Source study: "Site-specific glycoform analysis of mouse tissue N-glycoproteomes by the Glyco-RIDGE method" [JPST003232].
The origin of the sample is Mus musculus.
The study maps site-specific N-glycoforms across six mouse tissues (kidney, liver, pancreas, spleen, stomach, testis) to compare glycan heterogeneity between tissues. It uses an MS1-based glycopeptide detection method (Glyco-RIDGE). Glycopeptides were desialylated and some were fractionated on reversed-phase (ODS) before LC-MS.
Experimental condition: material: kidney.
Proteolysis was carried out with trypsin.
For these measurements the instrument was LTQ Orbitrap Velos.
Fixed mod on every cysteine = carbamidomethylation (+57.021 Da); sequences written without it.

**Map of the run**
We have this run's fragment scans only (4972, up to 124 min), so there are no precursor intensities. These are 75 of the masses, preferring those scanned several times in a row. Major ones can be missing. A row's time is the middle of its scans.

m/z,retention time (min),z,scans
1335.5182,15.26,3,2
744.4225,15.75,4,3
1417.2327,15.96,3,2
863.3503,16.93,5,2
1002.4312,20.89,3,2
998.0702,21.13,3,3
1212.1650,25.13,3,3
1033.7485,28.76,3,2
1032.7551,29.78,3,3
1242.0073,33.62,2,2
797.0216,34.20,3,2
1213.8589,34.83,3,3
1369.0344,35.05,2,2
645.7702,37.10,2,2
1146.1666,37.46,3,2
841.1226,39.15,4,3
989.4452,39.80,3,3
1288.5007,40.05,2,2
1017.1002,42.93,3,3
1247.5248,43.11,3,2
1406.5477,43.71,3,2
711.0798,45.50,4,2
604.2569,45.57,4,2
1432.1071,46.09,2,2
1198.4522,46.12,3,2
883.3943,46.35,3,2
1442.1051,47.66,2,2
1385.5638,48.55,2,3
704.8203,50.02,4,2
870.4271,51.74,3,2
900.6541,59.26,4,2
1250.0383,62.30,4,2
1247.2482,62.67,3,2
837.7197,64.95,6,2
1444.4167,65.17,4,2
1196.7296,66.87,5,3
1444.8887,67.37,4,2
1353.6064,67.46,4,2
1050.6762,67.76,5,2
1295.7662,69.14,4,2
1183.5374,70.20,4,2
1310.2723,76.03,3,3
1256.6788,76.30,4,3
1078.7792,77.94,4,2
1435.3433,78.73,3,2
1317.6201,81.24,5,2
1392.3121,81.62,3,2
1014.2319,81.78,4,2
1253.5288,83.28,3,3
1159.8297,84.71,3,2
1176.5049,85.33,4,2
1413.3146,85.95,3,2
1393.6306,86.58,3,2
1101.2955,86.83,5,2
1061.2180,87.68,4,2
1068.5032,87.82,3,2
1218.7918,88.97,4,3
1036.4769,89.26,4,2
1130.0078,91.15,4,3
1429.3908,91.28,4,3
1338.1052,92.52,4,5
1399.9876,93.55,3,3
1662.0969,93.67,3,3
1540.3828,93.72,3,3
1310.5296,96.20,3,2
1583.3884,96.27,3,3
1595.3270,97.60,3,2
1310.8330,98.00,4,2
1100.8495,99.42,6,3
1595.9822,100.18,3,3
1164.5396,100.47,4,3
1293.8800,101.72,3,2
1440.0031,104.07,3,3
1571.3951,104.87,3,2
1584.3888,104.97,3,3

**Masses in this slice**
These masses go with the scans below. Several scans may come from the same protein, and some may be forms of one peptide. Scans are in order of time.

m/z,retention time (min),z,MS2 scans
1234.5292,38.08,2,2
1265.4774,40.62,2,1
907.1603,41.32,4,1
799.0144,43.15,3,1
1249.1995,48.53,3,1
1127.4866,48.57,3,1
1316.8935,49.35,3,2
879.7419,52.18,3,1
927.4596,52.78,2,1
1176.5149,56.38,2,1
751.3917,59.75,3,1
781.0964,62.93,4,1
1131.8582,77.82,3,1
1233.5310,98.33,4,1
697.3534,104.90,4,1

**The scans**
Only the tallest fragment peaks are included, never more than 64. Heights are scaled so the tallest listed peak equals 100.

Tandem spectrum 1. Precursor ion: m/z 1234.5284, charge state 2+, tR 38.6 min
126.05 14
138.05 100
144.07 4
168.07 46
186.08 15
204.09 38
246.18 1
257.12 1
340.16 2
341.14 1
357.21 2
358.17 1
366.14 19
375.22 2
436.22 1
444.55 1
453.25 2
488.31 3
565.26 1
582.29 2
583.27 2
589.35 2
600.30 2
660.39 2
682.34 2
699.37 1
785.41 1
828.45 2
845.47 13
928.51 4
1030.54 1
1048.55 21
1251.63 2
ID: AN(+1622.58)ATIEVK
Posterior probability: 0.90
Protein: Neuroplastin (Nptn, P97300)
Labelled peaks:
mz,ion
246.18,y2
375.22,y3
488.31,y4
589.35,y5
660.39,y6
257.12,b3
358.17,b4
600.30,b6
699.37,b7
357.21,y3-H2O
340.16,b4-H2O
341.14,b4-NH3
453.25,b5-H2O
582.29,b6-H2O
583.27,b6-NH3
682.34,b7-NH3
138.05,ox HexNAc fragment
144.07,ox HexNAc fragment
168.07,ox HexNAc-2H2O
186.08,ox HexNAc-H2O
204.09,ox HexNAc
366.14,ox HexHexNAc
845.47,Y0
1048.55,Y1
1251.63,Y2

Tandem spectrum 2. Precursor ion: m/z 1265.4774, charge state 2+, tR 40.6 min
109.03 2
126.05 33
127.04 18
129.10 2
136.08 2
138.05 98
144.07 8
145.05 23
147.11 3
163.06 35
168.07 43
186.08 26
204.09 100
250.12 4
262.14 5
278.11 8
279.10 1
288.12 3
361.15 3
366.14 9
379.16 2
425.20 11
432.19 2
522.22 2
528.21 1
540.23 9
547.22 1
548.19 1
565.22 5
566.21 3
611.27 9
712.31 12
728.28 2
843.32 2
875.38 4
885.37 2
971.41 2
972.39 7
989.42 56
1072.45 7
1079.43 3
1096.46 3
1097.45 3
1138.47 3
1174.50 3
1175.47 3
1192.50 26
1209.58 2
ID: N(+1540.53)YTADYDK
Posterior probability: 0.90
Protein: Erlin-1 (Erlin1, Q91X78) (or a close relative)
Labelled peaks:
mz,ion
147.11,y1
262.14,y2
425.20,y3
540.23,y4
611.27,y5
712.31,y6
875.38,y7
278.11,b2
379.16,b3
565.22,b5
728.28,b6
843.32,b7
129.10,y1-H2O
522.22,y4-H2O
361.15,b3-H2O
432.19,b4-H2O
547.22,b5-H2O
548.19,b5-NH3
250.12,a2
138.05,ox HexNAc fragment
144.07,ox HexNAc fragment
168.07,ox HexNAc-2H2O
186.08,ox HexNAc-H2O
204.09,ox HexNAc
366.14,ox HexHexNAc
989.42,Y0
1192.50,Y1
279.10,int. DY
288.12,int. TAD
136.08,imm(Y)

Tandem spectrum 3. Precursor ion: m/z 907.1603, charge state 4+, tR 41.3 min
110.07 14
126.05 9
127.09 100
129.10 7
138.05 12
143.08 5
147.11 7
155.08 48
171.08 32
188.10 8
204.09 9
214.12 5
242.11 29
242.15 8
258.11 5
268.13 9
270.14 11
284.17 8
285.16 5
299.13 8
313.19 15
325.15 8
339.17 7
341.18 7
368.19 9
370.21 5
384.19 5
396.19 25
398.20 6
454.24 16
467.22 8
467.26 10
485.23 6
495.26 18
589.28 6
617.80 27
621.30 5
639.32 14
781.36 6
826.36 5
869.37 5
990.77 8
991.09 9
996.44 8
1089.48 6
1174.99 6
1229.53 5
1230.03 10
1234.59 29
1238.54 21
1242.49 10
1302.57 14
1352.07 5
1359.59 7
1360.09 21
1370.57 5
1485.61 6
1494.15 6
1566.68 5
ID: GPP(+15.99)GAVGSP(+15.99)GVNGAP(+15.99)GEAGRDGNP(+15.99)GSDGPP(+15.99)GRDGQP(+15.99)GHK
Posterior probability: 0.35
Protein: Collagen alpha-2(I) chain (Col1a2, Q01149), if the peptide is right
Labelled peaks:
mz,ion
147.11,y1
284.17,y2
454.24,y4
589.28,y11(2+)
1234.59,y12
617.80,y12(2+)
1238.54,y25(2+)
1302.57,y27(2+)
1359.59,y28(2+)
155.08,b2
268.13,b3
325.15,b4
396.19,b5
495.26,b6
1494.15,b33(2+)
996.44,b33(3+)
129.10,y1-H2O
1229.53,y25-H2O(2+)
1230.03,y25-NH3(2+)
621.30,b8-H2O
127.09,a2
368.19,a5
467.26,a6
143.08,int. P(+15.99)G-CO
171.08,int. P(+15.99)G
214.12,int. VN
242.11,int. QP(+15.99)
258.11,int. GSP(+15.99)
270.14,int. P(+15.99)GV
285.16,int. GAVG
299.13,int. GQP(+15.99)
339.17,int. PP(+15.99)GA
341.18,int. P(+15.99)GAV
384.19,int. P(+15.99)GVN
398.20,int. P(+15.99)GAVG
485.23,int. P(+15.99)GAVGS
110.07,imm(H)
1360.09,y28(2+) isotope

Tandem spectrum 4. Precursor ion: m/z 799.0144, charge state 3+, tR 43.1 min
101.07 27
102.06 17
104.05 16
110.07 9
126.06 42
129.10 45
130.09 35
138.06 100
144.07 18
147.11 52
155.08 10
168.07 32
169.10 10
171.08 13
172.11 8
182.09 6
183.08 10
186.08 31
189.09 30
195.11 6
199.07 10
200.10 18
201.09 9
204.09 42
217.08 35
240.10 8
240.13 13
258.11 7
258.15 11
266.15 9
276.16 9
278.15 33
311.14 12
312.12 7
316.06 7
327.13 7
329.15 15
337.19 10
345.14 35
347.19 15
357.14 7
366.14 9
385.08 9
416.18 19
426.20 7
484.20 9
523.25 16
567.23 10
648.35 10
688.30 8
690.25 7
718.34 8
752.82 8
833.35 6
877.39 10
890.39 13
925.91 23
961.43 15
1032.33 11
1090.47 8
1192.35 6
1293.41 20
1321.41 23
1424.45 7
ID: SEQAEPPAAADTHEAGDQNEAEK
Posterior probability: 0.99
Protein: Na(+)/H(+) exchange regulatory cofactor NHE-RF1 (Nherf1, P70441)
Labelled peaks:
mz,ion
147.11,y1
276.16,y2
347.19,y3
718.34,y6
890.39,y8
961.43,y9
1090.47,y10
877.39,y17(2+)
925.91,y18(2+)
217.08,b2
345.14,b3
416.18,b4
129.10,y1-H2O
130.09,y1-NH3
258.15,y2-H2O
199.07,b2-H2O
327.13,b3-H2O
189.09,a2
240.13,int. PAA
258.11,int. AAD
266.15,int. PPA
311.14,int. EQA-H2O
329.15,int. EQA
337.19,int. PPAA
426.20,int. QAEP
523.25,int. PPAAAD
101.07,imm(Q)
102.06,imm(E)
110.07,imm(H)

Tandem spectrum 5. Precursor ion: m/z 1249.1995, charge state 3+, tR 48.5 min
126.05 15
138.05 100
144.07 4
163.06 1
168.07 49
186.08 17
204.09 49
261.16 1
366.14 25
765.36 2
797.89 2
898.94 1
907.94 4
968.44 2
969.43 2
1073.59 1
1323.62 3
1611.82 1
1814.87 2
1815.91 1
ID: unassigned

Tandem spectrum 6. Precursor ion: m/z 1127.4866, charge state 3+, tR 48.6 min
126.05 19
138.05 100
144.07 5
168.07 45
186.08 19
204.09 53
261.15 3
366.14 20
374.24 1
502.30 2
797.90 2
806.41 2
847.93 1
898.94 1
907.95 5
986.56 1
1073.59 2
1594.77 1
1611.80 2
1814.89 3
ID: EASNHSSGAGLVQINK carrying about 1769 Da of N-glycan of unsettled composition
Posterior probability: 0.90
Protein: Cation-dependent mannose-6-phosphate receptor (M6pr, P24668)
Labelled peaks:
mz,ion
261.15,y2
374.24,y3
502.30,y4
986.56,y10
1073.59,y11
138.05,ox HexNAc fragment
144.07,ox HexNAc fragment
168.07,ox HexNAc-2H2O
186.08,ox HexNAc-H2O
204.09,ox HexNAc
366.14,ox HexHexNAc
806.41,Y0(2+)
907.95,Y1(2+)
1611.80,Y0
1814.89,Y1

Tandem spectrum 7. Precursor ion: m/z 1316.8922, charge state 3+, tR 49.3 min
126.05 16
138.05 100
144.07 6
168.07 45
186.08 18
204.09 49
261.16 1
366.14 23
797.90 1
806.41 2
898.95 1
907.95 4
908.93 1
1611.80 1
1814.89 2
ID: none found

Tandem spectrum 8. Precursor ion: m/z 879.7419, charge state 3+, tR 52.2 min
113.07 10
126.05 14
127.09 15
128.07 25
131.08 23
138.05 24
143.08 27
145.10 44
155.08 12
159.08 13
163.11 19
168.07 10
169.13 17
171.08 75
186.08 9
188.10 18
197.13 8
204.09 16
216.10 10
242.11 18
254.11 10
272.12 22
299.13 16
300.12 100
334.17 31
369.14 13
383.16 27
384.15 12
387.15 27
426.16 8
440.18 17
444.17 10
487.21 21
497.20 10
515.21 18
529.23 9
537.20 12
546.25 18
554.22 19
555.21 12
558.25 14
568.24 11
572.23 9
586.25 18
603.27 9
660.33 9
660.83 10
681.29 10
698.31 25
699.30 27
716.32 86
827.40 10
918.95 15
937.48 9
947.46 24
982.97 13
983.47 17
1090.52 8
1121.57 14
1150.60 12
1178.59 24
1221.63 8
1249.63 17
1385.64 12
ID: no confident match

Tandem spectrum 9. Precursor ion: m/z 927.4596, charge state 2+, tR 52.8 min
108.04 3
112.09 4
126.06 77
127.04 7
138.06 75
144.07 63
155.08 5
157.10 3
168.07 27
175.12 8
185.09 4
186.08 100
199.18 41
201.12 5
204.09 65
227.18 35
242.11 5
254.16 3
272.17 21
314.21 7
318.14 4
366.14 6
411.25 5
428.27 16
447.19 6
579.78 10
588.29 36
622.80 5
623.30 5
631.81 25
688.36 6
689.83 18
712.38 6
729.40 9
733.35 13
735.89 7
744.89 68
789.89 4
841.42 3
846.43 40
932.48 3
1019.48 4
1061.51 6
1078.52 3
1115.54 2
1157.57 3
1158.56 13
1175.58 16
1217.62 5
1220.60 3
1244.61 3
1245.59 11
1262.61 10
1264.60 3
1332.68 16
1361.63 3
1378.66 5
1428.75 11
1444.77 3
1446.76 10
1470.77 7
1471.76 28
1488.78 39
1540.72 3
ID: ILSPGYEATERPR with O-linked sugar of composition HexNAc1Hex1 (+365.132 Da) (unlocalised)
Posterior probability: 0.90
Protein: Nidogen-1 (Nid1, P10493)
Labelled peaks:
mz,ion
175.12,y1
272.17,y2
428.27,y3
729.40,y6
1078.52,y9
1175.58,y10
588.29,y10(2+)
1262.61,y11
631.81,y11(2+)
688.36,y12(2+)
227.18,b2
314.21,b3
932.48,b9
1061.51,b10
1217.62,b11
254.16,y2-H2O
411.25,y3-NH3
712.38,y6-NH3
841.42,y7-NH3
1157.57,y10-H2O
1158.56,y10-NH3
579.78,y10-NH3(2+)
1244.61,y11-H2O
1245.59,y11-NH3
622.80,y11-H2O(2+)
623.30,y11-NH3(2+)
199.18,a2
138.06,ox HexNAc fragment
144.07,ox HexNAc fragment
168.07,ox HexNAc-2H2O
186.08,ox HexNAc-H2O
204.09,ox HexNAc
366.14,ox HexHexNAc
744.89,Y0(2+)
846.43,Y1(2+)
1488.78,Y0
155.08,int. PG
157.10,int. SP-CO
185.09,int. SP
201.12,int. LS
242.11,int. SPG
318.14,int. PGY
447.19,int. PGYE
112.09,imm(R-NH3)

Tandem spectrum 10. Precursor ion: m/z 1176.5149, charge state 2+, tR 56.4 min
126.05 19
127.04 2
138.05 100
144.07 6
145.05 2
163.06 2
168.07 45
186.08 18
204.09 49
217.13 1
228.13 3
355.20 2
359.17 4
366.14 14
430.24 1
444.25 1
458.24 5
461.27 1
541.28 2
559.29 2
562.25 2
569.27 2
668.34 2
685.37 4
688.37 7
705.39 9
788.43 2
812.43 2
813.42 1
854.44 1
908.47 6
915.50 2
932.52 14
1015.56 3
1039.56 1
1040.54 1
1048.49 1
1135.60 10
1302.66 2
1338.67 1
ID: VQPFN(+1419.50)VTK
Posterior probability: 0.90
Protein: Lysosome-associated membrane glycoprotein 2 (Lamp2, P17047)
Labelled peaks:
mz,ion
461.27,y4
705.39,y6
228.13,b2
685.37,b6
444.25,y4-NH3
688.37,y6-NH3
569.27,b5-NH3
668.34,b6-NH3
138.05,ox HexNAc fragment
144.07,ox HexNAc fragment
168.07,ox HexNAc-2H2O
186.08,ox HexNAc-H2O
204.09,ox HexNAc
366.14,ox HexHexNAc
932.52,Y0
1135.60,Y1
1338.67,Y2
359.17,int. PFN
458.24,int. PFNV
559.29,int. PFNVT

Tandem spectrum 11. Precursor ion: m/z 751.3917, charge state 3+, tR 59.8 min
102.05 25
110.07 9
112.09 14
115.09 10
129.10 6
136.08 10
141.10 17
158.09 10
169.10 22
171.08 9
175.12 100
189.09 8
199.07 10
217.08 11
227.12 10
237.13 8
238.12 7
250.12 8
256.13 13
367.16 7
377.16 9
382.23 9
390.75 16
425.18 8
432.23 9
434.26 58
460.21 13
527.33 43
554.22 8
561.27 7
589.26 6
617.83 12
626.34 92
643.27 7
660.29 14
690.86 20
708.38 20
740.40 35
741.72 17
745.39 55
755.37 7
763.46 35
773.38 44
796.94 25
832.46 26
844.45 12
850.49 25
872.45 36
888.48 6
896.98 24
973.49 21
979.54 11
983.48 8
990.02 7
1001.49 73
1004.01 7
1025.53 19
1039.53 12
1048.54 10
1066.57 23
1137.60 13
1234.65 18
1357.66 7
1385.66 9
ID: ESSREALVEPASESPRPALAR
Posterior probability: 0.99
Protein: Na(+)/H(+) exchange regulatory cofactor NHE-RF1 (Nherf1, P70441)
Labelled peaks:
mz,ion
175.12,y1
527.33,y5
390.75,y7(2+)
434.26,y8(2+)
626.34,y12(2+)
690.86,y13(2+)
740.40,y14(2+)
796.94,y15(2+)
832.46,y16(2+)
896.98,y17(2+)
708.38,y20(3+)
217.08,b2
460.21,b4
589.26,b5
660.29,b6
773.38,b7
872.45,b8
1001.49,b9
1385.66,b13
1004.01,b19(2+)
1039.53,b20(2+)
158.09,y1-NH3
763.46,y7-NH3
382.23,y7-NH3(2+)
850.49,y8-NH3
979.54,y9-NH3
1066.57,y10-NH3
1137.60,y11-NH3
1234.65,y12-NH3
617.83,y12-NH3(2+)
199.07,b2-H2O
643.27,b6-NH3
755.37,b7-H2O
983.48,b9-H2O
102.05,a1
189.09,a2
561.27,a5
844.45,a8
973.49,a9
1357.66,a13
745.39,p-H2O(3+)
141.10,int. PA-CO
169.10,int. PA
238.12,int. PAS-H2O
256.13,int. PAS
112.09,imm(R-NH3)

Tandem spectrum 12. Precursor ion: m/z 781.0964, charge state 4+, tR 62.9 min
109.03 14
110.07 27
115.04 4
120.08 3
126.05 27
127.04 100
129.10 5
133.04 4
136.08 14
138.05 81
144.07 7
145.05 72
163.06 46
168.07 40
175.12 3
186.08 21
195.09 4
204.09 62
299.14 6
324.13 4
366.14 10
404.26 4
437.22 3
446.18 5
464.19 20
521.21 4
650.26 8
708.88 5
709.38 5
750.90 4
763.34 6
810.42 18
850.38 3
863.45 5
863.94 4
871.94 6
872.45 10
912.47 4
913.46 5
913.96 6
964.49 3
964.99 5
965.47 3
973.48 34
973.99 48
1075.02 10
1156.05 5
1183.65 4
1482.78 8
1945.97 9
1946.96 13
ID: YYHGELSYLN(+1378.48)VTRK
Posterior probability: 0.90
Protein: Cathepsin D (Ctsd, P18242)
Labelled peaks:
mz,ion
404.26,y3
708.88,y12(2+)
464.19,b3
521.21,b4
650.26,b5
763.34,b6
129.10,y1-H2O
446.18,b3-H2O
299.14,a2
138.05,ox HexNAc fragment
144.07,ox HexNAc fragment
168.07,ox HexNAc-2H2O
186.08,ox HexNAc-H2O
204.09,ox HexNAc
366.14,ox HexHexNAc
871.94,Y0(2+)
973.48,Y1(2+)
1075.02,Y2(2+)
1156.05,Y3(2+)
1945.97,Y1
195.09,int. HG
324.13,int. HGE
110.07,imm(H)
136.08,imm(Y)
709.38,y12(2+) isotope
872.45,Y0(2+) isotope
973.99,Y1(2+) isotope
1946.96,Y1 isotope

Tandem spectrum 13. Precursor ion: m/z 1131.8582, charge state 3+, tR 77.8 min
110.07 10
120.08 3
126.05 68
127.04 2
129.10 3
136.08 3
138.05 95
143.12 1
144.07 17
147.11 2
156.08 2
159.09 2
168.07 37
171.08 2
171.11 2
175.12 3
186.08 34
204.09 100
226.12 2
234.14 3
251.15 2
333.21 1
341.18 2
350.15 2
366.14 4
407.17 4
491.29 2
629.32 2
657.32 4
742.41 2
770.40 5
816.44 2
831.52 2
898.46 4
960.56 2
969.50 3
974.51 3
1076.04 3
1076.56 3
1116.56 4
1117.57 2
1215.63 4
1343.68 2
ID: YWGIHLQAFVQNGTVSK carrying about 1445 Da of N-glycan of unsettled composition, taking the precursor as the M+1 isotope peak
Posterior probability: 0.90
Protein: Lysosome-associated membrane glycoprotein 2 (Lamp2, P17047)
Labelled peaks:
mz,ion
147.11,y1
234.14,y2
333.21,y3
491.29,y5
350.15,b2
407.17,b3
657.32,b5
770.40,b6
898.46,b7
969.50,b8
1116.56,b9
1215.63,b10
1343.68,b11
129.10,y1-H2O
629.32,a5
138.05,ox HexNAc fragment
144.07,ox HexNAc fragment
168.07,ox HexNAc-2H2O
186.08,ox HexNAc-H2O
204.09,ox HexNAc
366.14,ox HexHexNAc
974.51,Y0(2+)
1076.04,Y1(2+)
143.12,int. GI-CO
171.11,int. GI
251.15,int. IH
110.07,imm(H)
120.08,imm(F)
136.08,imm(Y)
159.09,imm(W)

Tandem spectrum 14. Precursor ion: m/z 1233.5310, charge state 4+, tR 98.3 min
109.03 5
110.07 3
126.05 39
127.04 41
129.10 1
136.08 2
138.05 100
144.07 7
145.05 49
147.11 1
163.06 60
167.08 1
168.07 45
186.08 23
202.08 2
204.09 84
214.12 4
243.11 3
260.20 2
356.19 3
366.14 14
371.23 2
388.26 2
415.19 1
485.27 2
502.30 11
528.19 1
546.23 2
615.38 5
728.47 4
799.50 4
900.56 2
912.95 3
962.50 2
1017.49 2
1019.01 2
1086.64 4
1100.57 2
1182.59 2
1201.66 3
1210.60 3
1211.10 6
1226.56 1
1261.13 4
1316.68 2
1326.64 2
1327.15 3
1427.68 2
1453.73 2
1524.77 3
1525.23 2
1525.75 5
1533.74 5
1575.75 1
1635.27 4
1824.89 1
ID: VNSN(+1864.63)MTGYYIVHYAHDDWTALINQLK
Posterior probability: 0.90
Protein: Leucyl-cystinyl aminopeptidase (Lnpep, Q8C129)
Labelled peaks:
mz,ion
147.11,y1
260.20,y2
388.26,y3
502.30,y4
615.38,y5
728.47,y6
799.50,y7
900.56,y8
1086.64,y9
1201.66,y10
1316.68,y11
1453.73,y12
1524.77,y13
1824.89,y15
912.95,y15(2+)
962.50,y16(2+)
1019.01,y17(2+)
1100.57,y18(2+)
1210.60,y20(2+)
1261.13,y21(2+)
1326.64,y22(2+)
214.12,b2
415.19,b4
546.23,b5
1226.56,b21(2+)
129.10,y1-H2O
371.23,y3-NH3
485.27,y4-NH3
138.05,ox HexNAc fragment
144.07,ox HexNAc fragment
168.07,ox HexNAc-2H2O
186.08,ox HexNAc-H2O
204.09,ox HexNAc
366.14,ox HexHexNAc
528.19,ox Hex2HexNAc
1533.74,Y0(2+)
1635.27,Y1(2+)
202.08,int. NS
243.11,int. NQ
356.19,int. INQ
110.07,imm(H)
136.08,imm(Y)
1211.10,y20(2+) isotope
1327.15,y22(2+) isotope

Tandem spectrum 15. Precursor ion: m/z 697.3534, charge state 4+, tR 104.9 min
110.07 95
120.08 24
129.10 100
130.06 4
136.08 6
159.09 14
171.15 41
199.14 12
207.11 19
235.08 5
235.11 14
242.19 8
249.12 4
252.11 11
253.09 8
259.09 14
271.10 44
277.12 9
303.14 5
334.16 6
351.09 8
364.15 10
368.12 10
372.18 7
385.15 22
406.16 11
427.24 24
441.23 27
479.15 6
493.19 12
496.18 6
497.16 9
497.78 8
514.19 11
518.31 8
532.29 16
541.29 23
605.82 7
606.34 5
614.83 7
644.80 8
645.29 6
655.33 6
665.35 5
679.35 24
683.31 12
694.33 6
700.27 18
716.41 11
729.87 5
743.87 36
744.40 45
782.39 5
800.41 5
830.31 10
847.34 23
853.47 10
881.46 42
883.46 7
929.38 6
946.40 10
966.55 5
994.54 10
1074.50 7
ID: VVYRPEHISFEELLKVFWENHD
Posterior probability: 0.99
Protein: Mitochondrial peptide methionine sulfoxide reductase (Msra, Q9D6Y7)
Labelled peaks:
mz,ion
271.10,y2
385.15,y3
514.19,y4
700.27,y5
847.34,y6
946.40,y7
1074.50,y8
199.14,b2
518.31,b4
744.40,b6
881.46,b7
441.23,b7(2+)
994.54,b8
497.78,b8(2+)
541.29,b9(2+)
614.83,b10(2+)
679.35,b11(2+)
743.87,b12(2+)
800.41,b13(2+)
253.09,y2-H2O
368.12,y3-NH3
496.18,y4-H2O
497.16,y4-NH3
830.31,y6-NH3
929.38,y7-NH3
532.29,b9-H2O(2+)
605.82,b10-H2O(2+)
171.15,a2
716.41,a6
853.47,a7
966.55,a8
207.11,int. SF-CO
235.11,int. SF
242.19,int. LK
249.12,int. FE-CO
252.11,int. NH
259.09,int. EE
277.12,int. FE
334.16,int. FW
364.15,int. SFE
372.18,int. EEL
406.16,int. FEE
493.19,int. SFEE
110.07,imm(H)
120.08,imm(F)
136.08,imm(Y)
159.09,imm(W)

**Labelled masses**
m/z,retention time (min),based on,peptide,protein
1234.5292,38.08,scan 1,AN(+1622.58)ATIEVK,Nptn
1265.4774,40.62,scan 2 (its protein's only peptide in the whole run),N(+1540.53)YTADYDK,Erlin1 (or a close relative) (rests on one peptide)
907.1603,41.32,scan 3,GPP(+15.99)GAVGSP(+15.99)GVNGAP(+15.99)GEAGRDGNP(+15.99)GSDGPP(+15.99)GRDGQP(+15.99)GHK (only a guess),"Col1a2, if the peptide is right"
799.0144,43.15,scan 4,SEQAEPPAAADTHEAGDQNEAEK,Nherf1
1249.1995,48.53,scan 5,not assigned,-
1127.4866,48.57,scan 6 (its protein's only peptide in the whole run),"EASNHSSGAGLVQINK with an N-glycan of about 1769 Da, composition not settled",M6pr (rests on one peptide)
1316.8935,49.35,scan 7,not assigned,-
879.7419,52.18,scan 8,not assigned,-
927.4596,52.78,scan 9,ILSPGYEATERPR with O-linked sugar of composition HexNAc1Hex1 (+365.132 Da) (unlocalised),Nid1
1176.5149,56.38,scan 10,VQPFN(+1419.50)VTK,Lamp2
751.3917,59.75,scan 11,ESSREALVEPASESPRPALAR,Nherf1
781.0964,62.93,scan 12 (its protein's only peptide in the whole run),YYHGELSYLN(+1378.48)VTRK,Ctsd (rests on one peptide)
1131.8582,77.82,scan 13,"YWGIHLQAFVQNGTVSK with an N-glycan of about 1445 Da, composition not settled, taking the precursor as the M+1 isotope peak",Lamp2
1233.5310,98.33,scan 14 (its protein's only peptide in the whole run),VNSN(+1864.63)MTGYYIVHYAHDDWTALINQLK,Lnpep (rests on one peptide)
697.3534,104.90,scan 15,VVYRPEHISFEELLKVFWENHD,Msra

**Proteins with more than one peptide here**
- Scans 4 and 11: 2 peptides of Na(+)/H(+) exchange regulatory cofactor NHE-RF1 (Nherf1, P70441). These scans cover residues 117-139 and 262-282 of its 355 residues.
- Scans 10 and 13: 2 peptides of Lysosome-associated membrane glycoprotein 2 (Lamp2, P17047). These scans cover residues 164-180 and 357-364 of its 415 residues.